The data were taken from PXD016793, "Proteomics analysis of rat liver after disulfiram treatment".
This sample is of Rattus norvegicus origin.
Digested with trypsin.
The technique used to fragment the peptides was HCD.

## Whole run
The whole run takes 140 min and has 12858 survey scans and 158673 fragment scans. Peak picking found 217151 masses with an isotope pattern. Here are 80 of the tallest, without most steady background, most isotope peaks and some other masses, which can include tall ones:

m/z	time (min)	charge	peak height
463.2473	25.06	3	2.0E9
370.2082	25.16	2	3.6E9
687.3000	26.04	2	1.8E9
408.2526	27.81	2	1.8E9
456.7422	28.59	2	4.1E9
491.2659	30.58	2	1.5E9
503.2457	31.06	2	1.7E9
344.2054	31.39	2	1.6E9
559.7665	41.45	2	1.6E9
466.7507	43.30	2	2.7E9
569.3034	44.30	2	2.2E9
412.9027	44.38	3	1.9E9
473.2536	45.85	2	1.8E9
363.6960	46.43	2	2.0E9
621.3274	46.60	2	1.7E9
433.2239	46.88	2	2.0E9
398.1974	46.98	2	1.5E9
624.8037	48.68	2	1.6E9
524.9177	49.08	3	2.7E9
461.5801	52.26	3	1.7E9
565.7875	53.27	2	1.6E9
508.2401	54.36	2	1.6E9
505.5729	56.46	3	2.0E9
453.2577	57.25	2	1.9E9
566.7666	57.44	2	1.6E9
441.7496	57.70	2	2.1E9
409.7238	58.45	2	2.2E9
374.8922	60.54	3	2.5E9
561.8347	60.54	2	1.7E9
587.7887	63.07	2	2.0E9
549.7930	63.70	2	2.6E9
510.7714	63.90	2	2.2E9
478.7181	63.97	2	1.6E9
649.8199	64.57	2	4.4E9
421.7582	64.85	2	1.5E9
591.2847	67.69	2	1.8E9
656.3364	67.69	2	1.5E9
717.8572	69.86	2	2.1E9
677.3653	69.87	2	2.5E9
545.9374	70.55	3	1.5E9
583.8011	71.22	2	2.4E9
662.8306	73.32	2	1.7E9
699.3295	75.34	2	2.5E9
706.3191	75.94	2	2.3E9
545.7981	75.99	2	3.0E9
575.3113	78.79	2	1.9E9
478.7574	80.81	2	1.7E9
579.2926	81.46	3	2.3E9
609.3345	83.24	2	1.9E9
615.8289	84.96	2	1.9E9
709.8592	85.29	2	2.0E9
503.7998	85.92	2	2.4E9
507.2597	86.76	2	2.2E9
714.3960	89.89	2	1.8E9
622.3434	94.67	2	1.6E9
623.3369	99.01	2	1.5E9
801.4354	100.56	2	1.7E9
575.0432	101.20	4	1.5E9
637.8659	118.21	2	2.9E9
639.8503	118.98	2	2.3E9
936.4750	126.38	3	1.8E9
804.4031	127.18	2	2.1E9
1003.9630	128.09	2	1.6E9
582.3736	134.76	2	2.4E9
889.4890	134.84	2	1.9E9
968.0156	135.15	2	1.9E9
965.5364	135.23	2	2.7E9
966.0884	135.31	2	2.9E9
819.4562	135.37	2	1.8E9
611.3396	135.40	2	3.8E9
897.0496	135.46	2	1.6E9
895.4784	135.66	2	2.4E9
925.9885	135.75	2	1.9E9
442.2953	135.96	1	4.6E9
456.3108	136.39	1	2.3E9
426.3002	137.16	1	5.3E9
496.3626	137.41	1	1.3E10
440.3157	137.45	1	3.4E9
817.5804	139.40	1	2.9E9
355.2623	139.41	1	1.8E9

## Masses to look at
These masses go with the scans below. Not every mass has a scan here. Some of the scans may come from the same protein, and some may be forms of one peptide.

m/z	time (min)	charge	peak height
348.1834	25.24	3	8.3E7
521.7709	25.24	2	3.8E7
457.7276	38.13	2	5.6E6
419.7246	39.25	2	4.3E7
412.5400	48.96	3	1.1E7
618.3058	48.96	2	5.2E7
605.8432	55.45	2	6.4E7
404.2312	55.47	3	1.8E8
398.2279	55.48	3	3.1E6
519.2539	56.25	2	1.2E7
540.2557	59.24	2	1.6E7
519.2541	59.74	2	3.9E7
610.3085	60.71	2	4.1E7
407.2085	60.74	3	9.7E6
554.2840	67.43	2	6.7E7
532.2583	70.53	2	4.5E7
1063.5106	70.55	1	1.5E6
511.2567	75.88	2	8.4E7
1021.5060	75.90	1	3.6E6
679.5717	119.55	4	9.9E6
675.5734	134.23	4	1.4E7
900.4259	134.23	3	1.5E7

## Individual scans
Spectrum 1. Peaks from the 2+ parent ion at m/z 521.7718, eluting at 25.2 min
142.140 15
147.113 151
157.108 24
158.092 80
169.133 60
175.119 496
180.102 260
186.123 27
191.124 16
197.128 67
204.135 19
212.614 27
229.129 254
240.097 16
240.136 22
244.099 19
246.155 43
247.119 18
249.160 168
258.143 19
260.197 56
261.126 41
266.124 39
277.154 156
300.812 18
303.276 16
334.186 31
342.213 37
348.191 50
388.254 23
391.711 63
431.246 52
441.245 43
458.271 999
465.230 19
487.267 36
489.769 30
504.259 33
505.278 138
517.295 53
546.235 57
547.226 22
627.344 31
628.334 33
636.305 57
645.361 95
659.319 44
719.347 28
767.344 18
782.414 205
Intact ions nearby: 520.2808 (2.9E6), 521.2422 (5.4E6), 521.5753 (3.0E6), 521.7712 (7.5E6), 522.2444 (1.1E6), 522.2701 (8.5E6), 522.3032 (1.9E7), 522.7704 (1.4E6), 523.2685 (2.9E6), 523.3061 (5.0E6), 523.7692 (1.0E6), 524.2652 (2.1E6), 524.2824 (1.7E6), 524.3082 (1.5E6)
Ions assigned: [(147.113, "y1"), (197.128, "b2-CH4SO"), (260.197, "y2"), (261.126, "b2"), (334.186, "b3-CH4SO"), (388.254, "y3"), (391.711, "y6++"), (465.230, "y7++"), (489.769, "precursor-CH4SO++"), (517.295, "y4"), (627.344, "y5-H2O"), (628.334, "y5-NH3"), (645.361, "y5"), (719.347, "b6-CH4SO"), (782.414, "y6")]
ID: LM[Oxidation]HQEQLK - almost certain
Source protein: a variant or close relative of 3-hydroxyanthranilate 3,4-dioxygenase (Haao, P46953)

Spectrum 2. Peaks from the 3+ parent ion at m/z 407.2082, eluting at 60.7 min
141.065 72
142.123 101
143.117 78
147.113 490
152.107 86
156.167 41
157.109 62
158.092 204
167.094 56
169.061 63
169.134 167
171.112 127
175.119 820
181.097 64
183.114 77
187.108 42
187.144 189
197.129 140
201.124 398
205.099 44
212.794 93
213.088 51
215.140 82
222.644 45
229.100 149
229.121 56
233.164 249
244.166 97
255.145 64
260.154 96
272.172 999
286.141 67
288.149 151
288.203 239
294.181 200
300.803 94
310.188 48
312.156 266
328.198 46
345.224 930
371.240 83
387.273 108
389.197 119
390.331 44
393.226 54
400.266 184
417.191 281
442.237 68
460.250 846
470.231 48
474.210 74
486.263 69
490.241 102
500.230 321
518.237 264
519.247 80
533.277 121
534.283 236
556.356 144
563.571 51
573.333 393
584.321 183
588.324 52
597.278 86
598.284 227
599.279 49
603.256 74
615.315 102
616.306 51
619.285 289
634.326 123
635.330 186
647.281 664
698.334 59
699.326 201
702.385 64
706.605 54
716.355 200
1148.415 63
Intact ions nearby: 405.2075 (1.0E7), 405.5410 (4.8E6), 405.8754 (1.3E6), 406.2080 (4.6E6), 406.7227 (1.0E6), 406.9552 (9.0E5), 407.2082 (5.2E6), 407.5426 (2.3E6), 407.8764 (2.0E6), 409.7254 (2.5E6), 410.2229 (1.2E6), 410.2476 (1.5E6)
Ions assigned: [(143.117, "internal GL-CO"), (157.109, "y1-H2O"), (158.092, "y1-NH3"), (171.112, "internal GL"), (175.119, "y1"), (260.154, "a2"), (286.141, "internal LDG"), (288.149, "b2"), (288.203, "y2"), (328.198, "y3-NH3"), (345.224, "y3"), (389.197, "a3"), (417.191, "b3"), (442.237, "y4-H2O"), (460.250, "y4"), (490.241, "a4"), (500.230, "b4-H2O"), (518.237, "b4"), (573.333, "y5"), (619.285, "a5"), (647.281, "b5")]
ID: RMETELDGLR - almost certain
Source protein: 3-hydroxyanthranilate 3,4-dioxygenase (Haao, P46953)

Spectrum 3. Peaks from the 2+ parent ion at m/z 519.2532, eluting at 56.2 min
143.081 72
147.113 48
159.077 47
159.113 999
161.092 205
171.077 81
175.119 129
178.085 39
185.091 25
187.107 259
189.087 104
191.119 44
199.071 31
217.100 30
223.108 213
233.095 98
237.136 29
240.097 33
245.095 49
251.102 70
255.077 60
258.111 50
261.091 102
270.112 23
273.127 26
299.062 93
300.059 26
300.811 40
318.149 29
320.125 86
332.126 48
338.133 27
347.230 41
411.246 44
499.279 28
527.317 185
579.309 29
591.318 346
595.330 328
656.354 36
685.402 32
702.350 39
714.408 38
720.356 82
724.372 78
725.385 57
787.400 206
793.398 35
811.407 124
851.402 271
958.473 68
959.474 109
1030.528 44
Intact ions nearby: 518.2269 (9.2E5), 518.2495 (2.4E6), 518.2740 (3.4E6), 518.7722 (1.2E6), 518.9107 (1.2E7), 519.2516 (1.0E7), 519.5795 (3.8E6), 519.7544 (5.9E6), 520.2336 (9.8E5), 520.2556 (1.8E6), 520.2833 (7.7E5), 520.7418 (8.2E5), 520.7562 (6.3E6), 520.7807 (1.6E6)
Ions assigned: [(147.113, "y1"), (159.113, "a2"), (187.107, "b2"), (318.149, "b3"), (332.126, "internal PM[Oxidation]S"), (347.230, "y3"), (527.317, "y5-CH4SO"), (591.318, "y5"), (702.350, "y6-H2O"), (720.356, "y6"), (787.400, "y7-CH4SO"), (851.402, "y7")]
ID: SVMEPM[Oxidation]SLK - almost certain
Source protein: 3-hydroxyanthranilate 3,4-dioxygenase (Haao, P46953)

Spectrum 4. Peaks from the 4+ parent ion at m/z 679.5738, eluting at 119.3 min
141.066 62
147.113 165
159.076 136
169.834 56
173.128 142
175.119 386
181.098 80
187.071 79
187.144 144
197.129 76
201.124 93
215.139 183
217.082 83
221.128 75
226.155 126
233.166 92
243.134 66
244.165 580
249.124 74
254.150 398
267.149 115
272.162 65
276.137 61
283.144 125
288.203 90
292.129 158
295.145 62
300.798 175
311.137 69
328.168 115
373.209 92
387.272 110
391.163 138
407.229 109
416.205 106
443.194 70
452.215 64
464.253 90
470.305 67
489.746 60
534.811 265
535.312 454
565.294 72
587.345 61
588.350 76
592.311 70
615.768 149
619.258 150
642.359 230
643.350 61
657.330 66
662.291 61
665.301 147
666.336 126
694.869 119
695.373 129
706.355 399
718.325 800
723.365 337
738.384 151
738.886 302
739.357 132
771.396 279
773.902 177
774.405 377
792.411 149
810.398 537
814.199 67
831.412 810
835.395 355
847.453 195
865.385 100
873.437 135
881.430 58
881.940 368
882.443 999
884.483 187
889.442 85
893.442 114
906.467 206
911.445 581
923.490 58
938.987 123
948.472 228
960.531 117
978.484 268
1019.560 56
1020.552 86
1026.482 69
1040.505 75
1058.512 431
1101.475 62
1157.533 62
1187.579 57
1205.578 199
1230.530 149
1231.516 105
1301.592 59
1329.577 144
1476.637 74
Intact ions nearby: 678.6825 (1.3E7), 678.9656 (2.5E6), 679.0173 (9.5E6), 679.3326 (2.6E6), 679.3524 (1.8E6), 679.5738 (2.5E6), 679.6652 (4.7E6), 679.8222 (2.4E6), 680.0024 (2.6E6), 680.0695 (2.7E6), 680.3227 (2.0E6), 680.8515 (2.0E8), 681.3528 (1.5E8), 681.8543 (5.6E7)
Ions assigned: [(175.119, "y1"), (288.203, "y2"), (387.272, "y3"), (470.305, "y4-CH4SO"), (615.768, "b10++"), (642.359, "y6-CH4SO"), (657.330, "b5"), (665.301, "b11++"), (706.355, "y6"), (771.396, "y7-CH4SO"), (835.395, "y7"), (884.483, "y8-CH4SO"), (948.472, "y8"), (1058.512, "y9-H2O"), (1101.475, "b9"), (1230.530, "b10"), (1301.592, "a11"), (1329.577, "b11")]
ID: KDYHIEEGEEVFYQLEGDM[Oxidation]VLR - almost certain
Source protein: 3-hydroxyanthranilate 3,4-dioxygenase (Haao, P46953)
Probable second peptide in the scan: M[Oxidation]KDPMVIFFTSGTTGYPK (3+, m/z 679.34): y1 147.113, y2 244.165, b2 276.137, b3 391.163, y3 407.229, y4 464.253, y5 565.294, b5 619.258, b6 718.325, y7 723.365, y8 810.398, b7 831.412, y9 911.445, b8 978.484, y11 1205.578

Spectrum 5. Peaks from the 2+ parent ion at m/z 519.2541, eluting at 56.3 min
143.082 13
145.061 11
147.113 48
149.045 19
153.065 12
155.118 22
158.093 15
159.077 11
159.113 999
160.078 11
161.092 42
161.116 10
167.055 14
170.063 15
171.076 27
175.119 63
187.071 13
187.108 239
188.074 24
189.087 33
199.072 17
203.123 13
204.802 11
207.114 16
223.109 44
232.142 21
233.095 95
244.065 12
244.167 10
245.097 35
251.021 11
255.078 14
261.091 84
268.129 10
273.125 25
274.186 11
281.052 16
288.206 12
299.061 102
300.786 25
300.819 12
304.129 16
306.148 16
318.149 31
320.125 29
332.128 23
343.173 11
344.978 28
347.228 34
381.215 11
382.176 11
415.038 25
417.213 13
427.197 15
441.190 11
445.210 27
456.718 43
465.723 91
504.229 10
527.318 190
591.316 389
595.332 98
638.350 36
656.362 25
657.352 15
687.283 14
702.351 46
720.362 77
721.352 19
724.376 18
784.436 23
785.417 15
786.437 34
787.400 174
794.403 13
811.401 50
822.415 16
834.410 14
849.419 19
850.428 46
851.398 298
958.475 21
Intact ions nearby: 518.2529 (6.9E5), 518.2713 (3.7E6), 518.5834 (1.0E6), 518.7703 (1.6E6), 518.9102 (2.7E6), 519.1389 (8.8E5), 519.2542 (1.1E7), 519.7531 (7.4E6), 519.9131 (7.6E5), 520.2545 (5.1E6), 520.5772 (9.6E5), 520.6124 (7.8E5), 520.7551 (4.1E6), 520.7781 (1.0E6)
The same precursor as scan 3 and at about the same time. Recurring here: scan 3's b2, b3, y1, y3, y5, y6 and y7.
Ions assigned: [(147.113, "y1"), (159.113, "a2"), (187.108, "b2"), (233.095, "internal ME-CO"), (245.097, "internal PM[Oxidation]"), (261.091, "internal ME"), (318.149, "b3"), (332.128, "internal PM[Oxidation]S"), (347.228, "y3"), (445.210, "internal PM[Oxidation]SL"), (527.318, "y5-CH4SO"), (591.316, "y5"), (656.362, "y6-CH4SO"), (702.351, "y6-H2O"), (720.362, "y6"), (787.400, "y7-CH4SO"), (851.398, "y7")]
ID: SVMEPM[Oxidation]SLK - almost certain
Source protein: 3-hydroxyanthranilate 3,4-dioxygenase (Haao, P46953)

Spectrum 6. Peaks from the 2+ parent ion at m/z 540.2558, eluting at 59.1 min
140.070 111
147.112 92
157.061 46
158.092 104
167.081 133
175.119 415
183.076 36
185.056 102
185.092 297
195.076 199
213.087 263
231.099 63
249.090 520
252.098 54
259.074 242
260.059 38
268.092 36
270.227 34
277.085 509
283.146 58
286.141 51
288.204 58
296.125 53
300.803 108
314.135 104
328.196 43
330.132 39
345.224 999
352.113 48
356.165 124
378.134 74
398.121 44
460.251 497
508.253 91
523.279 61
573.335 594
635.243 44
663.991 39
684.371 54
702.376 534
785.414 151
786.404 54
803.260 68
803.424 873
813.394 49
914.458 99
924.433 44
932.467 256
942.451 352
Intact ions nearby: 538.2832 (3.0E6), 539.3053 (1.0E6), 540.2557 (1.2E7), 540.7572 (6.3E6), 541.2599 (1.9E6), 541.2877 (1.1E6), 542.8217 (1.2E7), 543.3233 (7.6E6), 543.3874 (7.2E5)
Against scan 2, this peptide measures about 140.11 Da lighter. Shared peaks include scan 2's y1, y2, y3, y4 and y5. Shifted by that mass: scan 2's b3 to 277.085 (b2 here), b4 to 378.134 (b3 here).
Ions assigned: [(158.092, "y1-NH3"), (175.119, "y1"), (213.087, "b2-CH4SO"), (231.099, "internal ET"), (249.090, "a2"), (259.074, "b2-H2O"), (277.085, "b2"), (286.141, "internal LDG"), (288.204, "y2"), (314.135, "b3-CH4SO"), (328.196, "y3-NH3"), (345.224, "y3"), (378.134, "b3"), (460.251, "y4"), (508.253, "precursor-CH4SO++"), (573.335, "y5"), (684.371, "y6-H2O"), (702.376, "y6"), (785.414, "y7-H2O"), (786.404, "y7-NH3"), (803.424, "y7"), (914.458, "y8-H2O"), (932.467, "y8")]
ID: M[Oxidation]ETELDGLR - almost certain
Source protein: 3-hydroxyanthranilate 3,4-dioxygenase (Haao, P46953)

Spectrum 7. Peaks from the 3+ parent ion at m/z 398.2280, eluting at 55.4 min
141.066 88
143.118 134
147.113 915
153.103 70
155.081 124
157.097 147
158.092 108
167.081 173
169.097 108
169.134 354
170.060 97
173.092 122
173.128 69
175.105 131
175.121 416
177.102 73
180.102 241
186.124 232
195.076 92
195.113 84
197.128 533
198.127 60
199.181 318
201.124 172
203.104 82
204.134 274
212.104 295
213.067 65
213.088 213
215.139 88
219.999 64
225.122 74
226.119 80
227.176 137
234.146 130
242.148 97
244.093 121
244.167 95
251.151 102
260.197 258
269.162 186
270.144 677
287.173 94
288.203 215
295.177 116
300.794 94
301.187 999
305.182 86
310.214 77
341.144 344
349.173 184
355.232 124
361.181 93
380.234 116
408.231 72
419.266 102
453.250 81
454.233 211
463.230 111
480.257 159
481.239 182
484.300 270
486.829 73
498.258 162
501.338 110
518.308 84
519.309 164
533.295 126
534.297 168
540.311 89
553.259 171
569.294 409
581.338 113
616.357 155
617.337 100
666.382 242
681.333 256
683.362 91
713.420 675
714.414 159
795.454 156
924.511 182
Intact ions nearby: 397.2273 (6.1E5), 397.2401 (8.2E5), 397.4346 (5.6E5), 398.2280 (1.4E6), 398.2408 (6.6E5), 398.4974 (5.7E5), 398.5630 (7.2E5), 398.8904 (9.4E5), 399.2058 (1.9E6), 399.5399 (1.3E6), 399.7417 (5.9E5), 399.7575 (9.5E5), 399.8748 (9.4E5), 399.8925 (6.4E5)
Ions assigned: [(141.066, "b2"), (147.113, "y1"), (251.151, "b3-H2O"), (260.197, "y2"), (269.162, "b3"), (463.230, "b5-NH3"), (480.257, "b5"), (501.338, "y4"), (713.420, "y6"), (924.511, "y8")]
ID: T[Dehydrated]GKPNPDQLLK - highly likely
Source protein: 3-hydroxyanthranilate 3,4-dioxygenase (Haao, P46953)

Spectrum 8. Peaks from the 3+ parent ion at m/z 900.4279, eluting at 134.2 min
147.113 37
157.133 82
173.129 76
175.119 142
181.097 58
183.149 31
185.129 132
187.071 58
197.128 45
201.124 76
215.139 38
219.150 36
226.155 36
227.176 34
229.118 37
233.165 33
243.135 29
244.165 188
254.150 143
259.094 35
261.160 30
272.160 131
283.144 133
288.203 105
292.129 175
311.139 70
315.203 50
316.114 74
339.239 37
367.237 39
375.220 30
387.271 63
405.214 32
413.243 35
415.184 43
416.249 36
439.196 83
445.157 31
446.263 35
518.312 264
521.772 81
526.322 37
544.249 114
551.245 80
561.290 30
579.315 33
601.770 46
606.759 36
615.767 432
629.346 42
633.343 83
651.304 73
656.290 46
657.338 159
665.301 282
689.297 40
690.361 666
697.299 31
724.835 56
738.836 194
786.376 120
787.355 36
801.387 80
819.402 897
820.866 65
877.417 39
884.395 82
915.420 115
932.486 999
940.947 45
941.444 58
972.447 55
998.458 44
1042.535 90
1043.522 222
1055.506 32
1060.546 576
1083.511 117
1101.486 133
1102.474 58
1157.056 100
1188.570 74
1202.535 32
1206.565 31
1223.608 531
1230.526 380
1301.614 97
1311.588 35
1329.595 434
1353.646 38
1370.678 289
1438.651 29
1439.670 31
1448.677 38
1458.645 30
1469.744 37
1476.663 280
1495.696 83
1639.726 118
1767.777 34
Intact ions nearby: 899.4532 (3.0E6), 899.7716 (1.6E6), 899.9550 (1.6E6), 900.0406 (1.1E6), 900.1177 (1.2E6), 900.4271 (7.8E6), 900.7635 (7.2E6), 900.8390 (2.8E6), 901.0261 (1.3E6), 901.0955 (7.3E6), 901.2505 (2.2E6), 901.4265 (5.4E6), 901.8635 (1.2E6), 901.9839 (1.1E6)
Relative to scan 4, the neutral mass is about 16.00 Da lighter. Shared peaks include scan 4's b9, b10, b10++, b11, b11++, y1, y2 and y3. Moved by the same mass: that scan's y6 to 690.361, y7 to 819.402, y8 to 932.486.
Ions assigned: [(175.119, "y1"), (187.071, "internal EG"), (201.124, "internal EV-CO"), (215.139, "internal IE-CO"), (229.118, "internal EV"), (243.135, "internal IE"), (259.094, "internal EE"), (283.144, "internal FY-CO"), (288.203, "y2"), (292.129, "internal YQ"), (311.139, "internal FY"), (316.114, "internal EEG"), (387.271, "y3"), (405.214, "internal YQL"), (415.184, "internal GEEV"), (439.196, "internal FYQ"), (445.157, "internal EEGE"), (518.312, "y4"), (521.772, "y9-H2O++"), (544.249, "b4"), (551.245, "b9++"), (606.759, "b10-H2O++"), (615.767, "b10++"), (633.343, "y5"), (656.290, "b11-H2O++"), (657.338, "b5"), (665.301, "b11++"), (690.361, "y6"), (738.836, "b12++"), (786.376, "b6"), (801.387, "y7-H2O"), (819.402, "y7"), (884.395, "b14++"), (915.420, "b7"), (932.486, "y8"), (972.447, "b8"), (1042.535, "y9-H2O"), (1043.522, "y9-NH3"), (1060.546, "y9"), (1101.486, "b9"), (1202.535, "a10"), (1223.608, "y10"), (1230.526, "b10"), (1311.588, "b11-H2O"), (1329.595, "b11"), (1353.646, "y11-NH3"), (1370.678, "y11"), (1448.677, "a12"), (1458.645, "b12-H2O"), (1469.744, "y12"), (1476.663, "b12"), (1639.726, "b13"), (1767.777, "b14")]
ID: KDYHIEEGEEVFYQLEGDMVLR - almost certain
Source protein: 3-hydroxyanthranilate 3,4-dioxygenase (Haao, P46953)

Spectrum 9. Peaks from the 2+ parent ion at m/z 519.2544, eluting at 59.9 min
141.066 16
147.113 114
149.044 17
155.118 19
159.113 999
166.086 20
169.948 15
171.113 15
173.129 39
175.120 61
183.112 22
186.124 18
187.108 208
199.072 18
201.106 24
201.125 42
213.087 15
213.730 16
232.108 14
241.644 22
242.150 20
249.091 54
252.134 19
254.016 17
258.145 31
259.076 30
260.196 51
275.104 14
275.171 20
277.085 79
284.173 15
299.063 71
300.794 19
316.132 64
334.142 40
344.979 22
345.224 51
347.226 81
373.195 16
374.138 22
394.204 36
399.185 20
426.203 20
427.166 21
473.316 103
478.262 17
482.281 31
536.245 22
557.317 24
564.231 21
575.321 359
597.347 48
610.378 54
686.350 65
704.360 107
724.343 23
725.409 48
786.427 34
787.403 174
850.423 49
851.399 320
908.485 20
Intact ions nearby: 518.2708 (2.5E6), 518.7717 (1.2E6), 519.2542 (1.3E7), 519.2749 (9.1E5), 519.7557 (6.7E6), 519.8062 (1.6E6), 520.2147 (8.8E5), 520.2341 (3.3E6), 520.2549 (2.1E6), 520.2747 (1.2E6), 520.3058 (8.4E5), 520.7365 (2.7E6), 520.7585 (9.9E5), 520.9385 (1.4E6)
The same precursor as scan 5, but 4 min later. A modification may sit on another residue here, which would move the fragments between the two sites. The peaks in common include that scan's b2, y1, y3 and y7.
Ions assigned: [(147.113, "y1"), (159.113, "a2"), (173.129, "internal SL-CO"), (183.112, "internal SL-H2O"), (187.108, "b2"), (201.125, "internal SL"), (249.091, "internal M[Oxidation]E-CO"), (259.076, "internal M[Oxidation]E-H2O"), (260.196, "y2"), (277.085, "internal M[Oxidation]E"), (316.132, "b3-H2O"), (334.142, "b3"), (347.226, "y3"), (374.138, "internal M[Oxidation]EP"), (394.204, "y7-CH4SO++"), (399.185, "b4-CH4SO"), (426.203, "y7++"), (575.321, "y5"), (686.350, "y6-H2O"), (704.360, "y6"), (787.403, "y7-CH4SO"), (851.399, "y7")]
ID: SVM[Oxidation]EPMSLK - almost certain
Source protein: 3-hydroxyanthranilate 3,4-dioxygenase (Haao, P46953)

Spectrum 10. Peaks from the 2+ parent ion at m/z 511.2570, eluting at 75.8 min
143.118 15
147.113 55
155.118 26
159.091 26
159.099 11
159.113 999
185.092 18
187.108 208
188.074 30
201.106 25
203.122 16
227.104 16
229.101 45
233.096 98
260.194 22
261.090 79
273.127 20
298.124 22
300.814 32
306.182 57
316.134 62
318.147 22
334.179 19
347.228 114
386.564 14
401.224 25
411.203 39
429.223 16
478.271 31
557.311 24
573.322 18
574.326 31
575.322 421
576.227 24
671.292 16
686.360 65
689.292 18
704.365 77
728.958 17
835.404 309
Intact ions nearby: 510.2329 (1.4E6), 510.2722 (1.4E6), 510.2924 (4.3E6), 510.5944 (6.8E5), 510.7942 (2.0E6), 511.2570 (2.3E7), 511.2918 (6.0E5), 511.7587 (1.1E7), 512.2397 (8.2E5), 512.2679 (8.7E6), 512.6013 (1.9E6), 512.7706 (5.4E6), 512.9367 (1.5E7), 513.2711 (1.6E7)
Against scan 3, this peptide measures about 15.99 Da lighter. The peaks in common include scan 3's b2, b3, y1 and y3. Shifted by that mass: scan 3's y5 to 575.322, y6 to 704.365, y7 to 835.404.
Ions assigned: [(147.113, "y1"), (159.113, "a2"), (187.108, "b2"), (201.106, "internal PM-CO"), (227.104, "internal EP"), (229.101, "internal PM"), (233.096, "internal ME-CO"), (260.194, "y2"), (261.090, "internal ME"), (298.124, "internal PMS-H2O"), (316.134, "internal PMS"), (318.147, "b3"), (347.228, "y3"), (478.271, "y4"), (557.311, "y5-H2O"), (575.322, "y5"), (686.360, "y6-H2O"), (704.365, "y6"), (835.404, "y7")]
ID: SVMEPMSLK - almost certain
Source protein: 3-hydroxyanthranilate 3,4-dioxygenase (Haao, P46953)

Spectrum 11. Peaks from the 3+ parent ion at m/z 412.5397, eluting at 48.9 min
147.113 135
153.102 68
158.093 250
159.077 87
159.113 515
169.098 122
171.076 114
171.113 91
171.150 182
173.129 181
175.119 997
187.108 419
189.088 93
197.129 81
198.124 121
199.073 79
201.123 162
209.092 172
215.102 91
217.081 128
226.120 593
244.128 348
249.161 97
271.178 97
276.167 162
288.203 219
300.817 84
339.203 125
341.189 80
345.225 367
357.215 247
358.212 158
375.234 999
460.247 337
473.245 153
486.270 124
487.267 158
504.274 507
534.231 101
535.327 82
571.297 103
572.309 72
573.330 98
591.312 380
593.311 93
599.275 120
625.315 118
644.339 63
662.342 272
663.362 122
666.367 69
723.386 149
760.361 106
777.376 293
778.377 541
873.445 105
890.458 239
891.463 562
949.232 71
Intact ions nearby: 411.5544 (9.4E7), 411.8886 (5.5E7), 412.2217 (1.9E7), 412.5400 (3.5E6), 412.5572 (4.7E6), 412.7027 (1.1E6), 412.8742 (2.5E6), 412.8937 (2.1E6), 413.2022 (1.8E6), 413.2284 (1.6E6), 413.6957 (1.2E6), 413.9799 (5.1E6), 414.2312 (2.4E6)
Against scan 2, this peptide measures about 15.99 Da heavier. Recurring here: scan 2's y1, y2, y3, y4 and y5. Shifted by that mass: that scan's b4 to 534.231.
Ions assigned: [(158.093, "y1-NH3"), (175.119, "y1"), (271.178, "y2-NH3"), (288.203, "y2"), (345.225, "y3"), (460.247, "y4"), (534.231, "b4"), (573.330, "y5"), (599.275, "b5-CH4SO")]
ID: RM[Oxidation]ETELDGLR - almost certain
Source protein: 3-hydroxyanthranilate 3,4-dioxygenase (Haao, P46953)

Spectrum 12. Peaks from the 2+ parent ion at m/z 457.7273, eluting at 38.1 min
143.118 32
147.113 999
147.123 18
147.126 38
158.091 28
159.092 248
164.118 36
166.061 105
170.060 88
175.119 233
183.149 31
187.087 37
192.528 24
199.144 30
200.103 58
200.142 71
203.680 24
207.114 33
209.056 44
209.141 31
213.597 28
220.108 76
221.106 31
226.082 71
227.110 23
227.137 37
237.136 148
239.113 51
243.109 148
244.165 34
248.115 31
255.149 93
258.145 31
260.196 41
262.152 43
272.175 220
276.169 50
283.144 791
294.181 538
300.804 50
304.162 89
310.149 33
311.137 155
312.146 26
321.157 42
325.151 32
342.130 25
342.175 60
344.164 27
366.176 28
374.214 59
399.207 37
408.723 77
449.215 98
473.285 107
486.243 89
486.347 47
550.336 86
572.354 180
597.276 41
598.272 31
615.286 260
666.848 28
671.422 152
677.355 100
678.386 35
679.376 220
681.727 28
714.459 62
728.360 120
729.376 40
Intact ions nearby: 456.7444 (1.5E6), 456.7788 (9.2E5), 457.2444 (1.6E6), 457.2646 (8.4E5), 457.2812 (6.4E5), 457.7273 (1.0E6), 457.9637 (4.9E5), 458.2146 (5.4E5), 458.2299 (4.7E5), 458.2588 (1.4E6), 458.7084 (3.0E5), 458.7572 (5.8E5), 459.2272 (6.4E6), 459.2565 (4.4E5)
Ions assigned: [(158.091, "y1-NH3"), (159.092, "immonium W"), (175.119, "y1"), (262.152, "y2"), (272.175, "a2"), (399.207, "y3"), (449.215, "precursor-NH3++"), (486.243, "y4"), (597.276, "y5-H2O"), (615.286, "y5"), (728.360, "y6")]
ID: WLESHSR - highly likely
Source protein: 3-hydroxyanthranilate 3,4-dioxygenase (Haao, P46953)

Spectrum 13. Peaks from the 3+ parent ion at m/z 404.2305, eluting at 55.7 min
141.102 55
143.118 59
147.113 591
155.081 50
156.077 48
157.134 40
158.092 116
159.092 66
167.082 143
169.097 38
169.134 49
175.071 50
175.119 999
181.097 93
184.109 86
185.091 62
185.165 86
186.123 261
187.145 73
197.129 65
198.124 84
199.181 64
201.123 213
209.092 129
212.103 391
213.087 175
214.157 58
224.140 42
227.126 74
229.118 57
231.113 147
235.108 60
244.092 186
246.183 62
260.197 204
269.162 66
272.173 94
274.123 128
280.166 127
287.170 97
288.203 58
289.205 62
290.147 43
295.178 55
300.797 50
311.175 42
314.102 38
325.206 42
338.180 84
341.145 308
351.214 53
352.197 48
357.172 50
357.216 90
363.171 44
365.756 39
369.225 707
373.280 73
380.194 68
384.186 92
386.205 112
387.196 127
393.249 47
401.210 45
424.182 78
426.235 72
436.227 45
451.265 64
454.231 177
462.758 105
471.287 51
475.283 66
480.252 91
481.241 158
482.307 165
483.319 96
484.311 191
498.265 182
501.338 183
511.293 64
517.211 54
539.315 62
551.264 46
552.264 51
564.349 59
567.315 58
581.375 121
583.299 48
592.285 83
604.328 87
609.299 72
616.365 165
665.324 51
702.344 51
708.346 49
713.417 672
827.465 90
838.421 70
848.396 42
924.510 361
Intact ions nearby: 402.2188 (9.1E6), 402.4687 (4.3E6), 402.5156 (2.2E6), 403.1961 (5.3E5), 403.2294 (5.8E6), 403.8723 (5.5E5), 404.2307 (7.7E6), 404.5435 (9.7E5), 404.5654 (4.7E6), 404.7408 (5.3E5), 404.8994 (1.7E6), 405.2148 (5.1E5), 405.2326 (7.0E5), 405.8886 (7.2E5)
Compared with scan 7, the neutral mass is about 18.01 Da heavier. The peaks in common include scan 7's y1, y2, y4, y6 and y8. Shifted by that mass: that scan's b3 to 287.170, b5 to 498.265.
Ions assigned: [(147.113, "y1"), (187.145, "y3++"), (260.197, "y2"), (269.162, "b3-H2O"), (287.170, "b3"), (341.145, "internal PDQ"), (357.216, "y6++"), (373.280, "y3"), (424.182, "internal PNPD"), (454.231, "internal PDQL"), (462.758, "y8++"), (480.252, "b5-H2O"), (481.241, "b5-NH3"), (484.311, "y4-NH3"), (498.265, "b5"), (501.338, "y4"), (567.315, "internal PDQLL"), (616.365, "y5"), (665.324, "internal PNPDQL"), (713.417, "y6"), (827.465, "y7"), (924.510, "y8")]
ID: TGKPNPDQLLK - almost certain
Source protein: 3-hydroxyanthranilate 3,4-dioxygenase (Haao, P46953)

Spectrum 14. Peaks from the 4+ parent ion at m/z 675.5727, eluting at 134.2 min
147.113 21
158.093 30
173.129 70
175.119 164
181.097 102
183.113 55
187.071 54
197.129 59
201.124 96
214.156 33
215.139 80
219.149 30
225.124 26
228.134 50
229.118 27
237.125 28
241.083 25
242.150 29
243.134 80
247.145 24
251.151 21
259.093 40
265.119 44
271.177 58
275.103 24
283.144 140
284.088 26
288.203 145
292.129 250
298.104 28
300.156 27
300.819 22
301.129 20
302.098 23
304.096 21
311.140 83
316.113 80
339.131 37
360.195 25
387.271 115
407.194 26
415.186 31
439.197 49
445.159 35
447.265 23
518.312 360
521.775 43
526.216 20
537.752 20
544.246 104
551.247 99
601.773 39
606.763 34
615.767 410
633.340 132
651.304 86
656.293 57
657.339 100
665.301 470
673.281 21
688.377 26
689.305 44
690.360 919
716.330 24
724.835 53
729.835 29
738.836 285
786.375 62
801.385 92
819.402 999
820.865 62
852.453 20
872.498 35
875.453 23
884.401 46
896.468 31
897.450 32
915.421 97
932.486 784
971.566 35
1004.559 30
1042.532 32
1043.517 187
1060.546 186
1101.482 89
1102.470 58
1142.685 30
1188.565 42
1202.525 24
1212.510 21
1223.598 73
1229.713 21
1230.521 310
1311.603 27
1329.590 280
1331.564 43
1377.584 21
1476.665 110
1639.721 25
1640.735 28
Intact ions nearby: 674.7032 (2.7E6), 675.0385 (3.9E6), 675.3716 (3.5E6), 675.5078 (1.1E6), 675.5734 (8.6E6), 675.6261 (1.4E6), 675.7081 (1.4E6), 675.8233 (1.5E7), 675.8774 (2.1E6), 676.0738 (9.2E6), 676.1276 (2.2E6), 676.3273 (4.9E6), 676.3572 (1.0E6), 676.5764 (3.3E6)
The same neutral mass as scan 8, in a different charge state and at about the same time. The peaks in common include that scan's y3, y4, y5, y6, y7, y8, y9 and y10.
Ions assigned: [(158.093, "y1-NH3"), (175.119, "y1"), (187.071, "internal EG"), (201.124, "internal EV-CO"), (214.156, "internal QL-CO"), (215.139, "internal IE-CO"), (219.149, "internal VF-CO"), (225.124, "internal IE-H2O"), (229.118, "internal EV"), (241.083, "internal EE-H2O"), (242.150, "internal QL"), (243.134, "internal IE"), (247.145, "internal VF"), (251.151, "internal HI"), (259.093, "internal EE"), (271.177, "y2-NH3"), (283.144, "internal FY-CO"), (284.088, "internal EGD-H2O"), (288.203, "y2"), (292.129, "internal YQ"), (298.104, "internal EEG-H2O"), (300.156, "internal LEG"), (301.129, "internal YH"), (302.098, "internal EGD"), (304.096, "internal GDM"), (311.140, "internal FY"), (316.113, "internal EEG"), (387.271, "y3"), (407.194, "b3"), (439.197, "internal FYQ"), (445.159, "internal EEGE"), (518.312, "y4"), (521.775, "y9-H2O++"), (544.246, "b4"), (551.247, "b9++"), (606.763, "b10-H2O++"), (615.767, "b10++"), (633.340, "y5"), (656.293, "b11-H2O++"), (657.339, "b5"), (665.301, "b11++"), (690.360, "y6"), (729.835, "b12-H2O++"), (738.836, "b12++"), (786.375, "b6"), (801.385, "y7-H2O"), (819.402, "y7"), (884.401, "b14++"), (915.421, "b7"), (932.486, "y8"), (1042.532, "y9-H2O"), (1043.517, "y9-NH3"), (1060.546, "y9"), (1101.482, "b9"), (1202.525, "a10"), (1212.510, "b10-H2O"), (1223.598, "y10"), (1230.521, "b10"), (1329.590, "b11"), (1476.665, "b12"), (1639.721, "b13"), (1640.735, "b13 13C")]
ID: KDYHIEEGEEVFYQLEGDMVLR - almost certain
Source protein: 3-hydroxyanthranilate 3,4-dioxygenase (Haao, P46953)

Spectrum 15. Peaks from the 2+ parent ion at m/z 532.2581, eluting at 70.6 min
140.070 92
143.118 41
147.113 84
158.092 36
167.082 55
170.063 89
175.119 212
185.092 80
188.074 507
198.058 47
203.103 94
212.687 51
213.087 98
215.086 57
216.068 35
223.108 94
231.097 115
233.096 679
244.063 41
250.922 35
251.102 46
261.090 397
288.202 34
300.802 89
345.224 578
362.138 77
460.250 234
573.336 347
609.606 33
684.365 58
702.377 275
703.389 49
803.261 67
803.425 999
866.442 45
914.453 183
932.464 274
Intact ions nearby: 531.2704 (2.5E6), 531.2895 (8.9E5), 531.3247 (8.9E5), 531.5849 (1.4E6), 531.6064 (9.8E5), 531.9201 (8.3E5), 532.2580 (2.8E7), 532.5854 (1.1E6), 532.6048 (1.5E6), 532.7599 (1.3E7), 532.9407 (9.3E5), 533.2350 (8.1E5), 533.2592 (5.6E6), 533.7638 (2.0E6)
Against scan 6, the neutral mass is about 16.00 Da lighter. Recurring here: scan 6's y1, y2, y3, y4, y5, y6, y7 and y8. Shifted by that mass: that scan's b2 to 261.090, b3 to 362.138.
Ions assigned: [(158.092, "y1-NH3"), (175.119, "y1"), (203.103, "internal ET-CO"), (213.087, "internal ET-H2O"), (231.097, "internal ET"), (233.096, "a2"), (261.090, "b2"), (288.202, "y2"), (345.224, "y3"), (362.138, "b3"), (460.250, "y4"), (573.336, "y5"), (684.365, "y6-H2O"), (702.377, "y6"), (803.425, "y7"), (914.453, "y8-H2O"), (932.464, "y8")]
ID: METELDGLR - almost certain
Source protein: 3-hydroxyanthranilate 3,4-dioxygenase (Haao, P46953)

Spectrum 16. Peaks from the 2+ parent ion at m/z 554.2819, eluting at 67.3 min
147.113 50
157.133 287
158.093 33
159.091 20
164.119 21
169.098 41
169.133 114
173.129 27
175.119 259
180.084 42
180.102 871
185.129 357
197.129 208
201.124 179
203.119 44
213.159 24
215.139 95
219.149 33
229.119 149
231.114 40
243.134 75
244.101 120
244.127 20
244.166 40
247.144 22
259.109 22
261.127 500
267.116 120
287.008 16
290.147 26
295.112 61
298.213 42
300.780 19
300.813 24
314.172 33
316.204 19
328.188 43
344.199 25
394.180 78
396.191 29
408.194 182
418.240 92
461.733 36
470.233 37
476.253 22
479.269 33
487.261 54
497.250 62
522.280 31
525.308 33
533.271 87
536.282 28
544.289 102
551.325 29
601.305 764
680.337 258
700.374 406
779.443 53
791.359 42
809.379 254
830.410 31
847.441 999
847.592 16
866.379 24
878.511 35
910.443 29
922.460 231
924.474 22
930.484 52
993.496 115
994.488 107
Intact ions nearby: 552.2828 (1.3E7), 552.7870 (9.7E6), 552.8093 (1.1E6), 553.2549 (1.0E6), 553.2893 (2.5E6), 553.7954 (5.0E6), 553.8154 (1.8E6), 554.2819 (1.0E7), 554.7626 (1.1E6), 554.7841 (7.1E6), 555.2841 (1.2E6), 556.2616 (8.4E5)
Ions assigned: [(158.093, "y1-NH3"), (175.119, "y1"), (197.129, "b2-CH4SO"), (219.149, "internal FV-CO"), (247.144, "internal FV"), (261.127, "b2"), (267.116, "internal M[Oxidation]F-CO"), (295.112, "internal M[Oxidation]F"), (344.199, "b3-CH4SO"), (394.180, "internal M[Oxidation]FV"), (408.194, "b3"), (470.233, "y4-NH3"), (487.261, "y4"), (544.289, "y5"), (601.305, "y6"), (700.374, "y7"), (830.410, "y8-NH3"), (847.441, "y8"), (930.484, "y9-CH4SO")]
ID: IM[Oxidation]FVGGPNTR - highly likely
Source protein: 3-hydroxyanthranilate 3,4-dioxygenase (Haao, P46953)

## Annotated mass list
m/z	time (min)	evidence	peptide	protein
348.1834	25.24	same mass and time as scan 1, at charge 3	LM[Oxidation]HQEQLK	a variant or close relative of Haao
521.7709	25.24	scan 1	LM[Oxidation]HQEQLK	a variant or close relative of Haao
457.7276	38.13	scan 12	WLESHSR	Haao
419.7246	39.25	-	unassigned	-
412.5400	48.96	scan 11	RM[Oxidation]ETELDGLR	Haao
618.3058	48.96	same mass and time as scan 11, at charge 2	RM[Oxidation]ETELDGLR	Haao
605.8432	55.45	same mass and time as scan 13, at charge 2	TGKPNPDQLLK	Haao
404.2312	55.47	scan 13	TGKPNPDQLLK	Haao
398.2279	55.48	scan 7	T[Dehydrated]GKPNPDQLLK	Haao
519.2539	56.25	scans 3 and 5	SVMEPM[Oxidation]SLK	Haao
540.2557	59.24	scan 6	M[Oxidation]ETELDGLR	Haao
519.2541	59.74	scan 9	SVM[Oxidation]EPMSLK	Haao
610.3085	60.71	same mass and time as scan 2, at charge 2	RMETELDGLR	Haao
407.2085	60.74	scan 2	RMETELDGLR	Haao
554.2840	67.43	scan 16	IM[Oxidation]FVGGPNTR	Haao
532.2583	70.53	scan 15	METELDGLR	Haao
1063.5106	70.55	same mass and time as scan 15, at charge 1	METELDGLR	Haao
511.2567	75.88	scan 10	SVMEPMSLK	Haao
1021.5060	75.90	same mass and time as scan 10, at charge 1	SVMEPMSLK	Haao
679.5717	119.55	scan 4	KDYHIEEGEEVFYQLEGDM[Oxidation]VLR	Haao
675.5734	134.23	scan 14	KDYHIEEGEEVFYQLEGDMVLR	Haao
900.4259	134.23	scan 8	KDYHIEEGEEVFYQLEGDMVLR	Haao

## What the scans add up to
- Scans 1, 2, 3, 4, 5, 6, 7, 8, 9, 10, 11, 12, 13, 14, 15 and 16: 8 peptides of 3-hydroxyanthranilate 3,4-dioxygenase (Haao, P46953) or of its close relatives.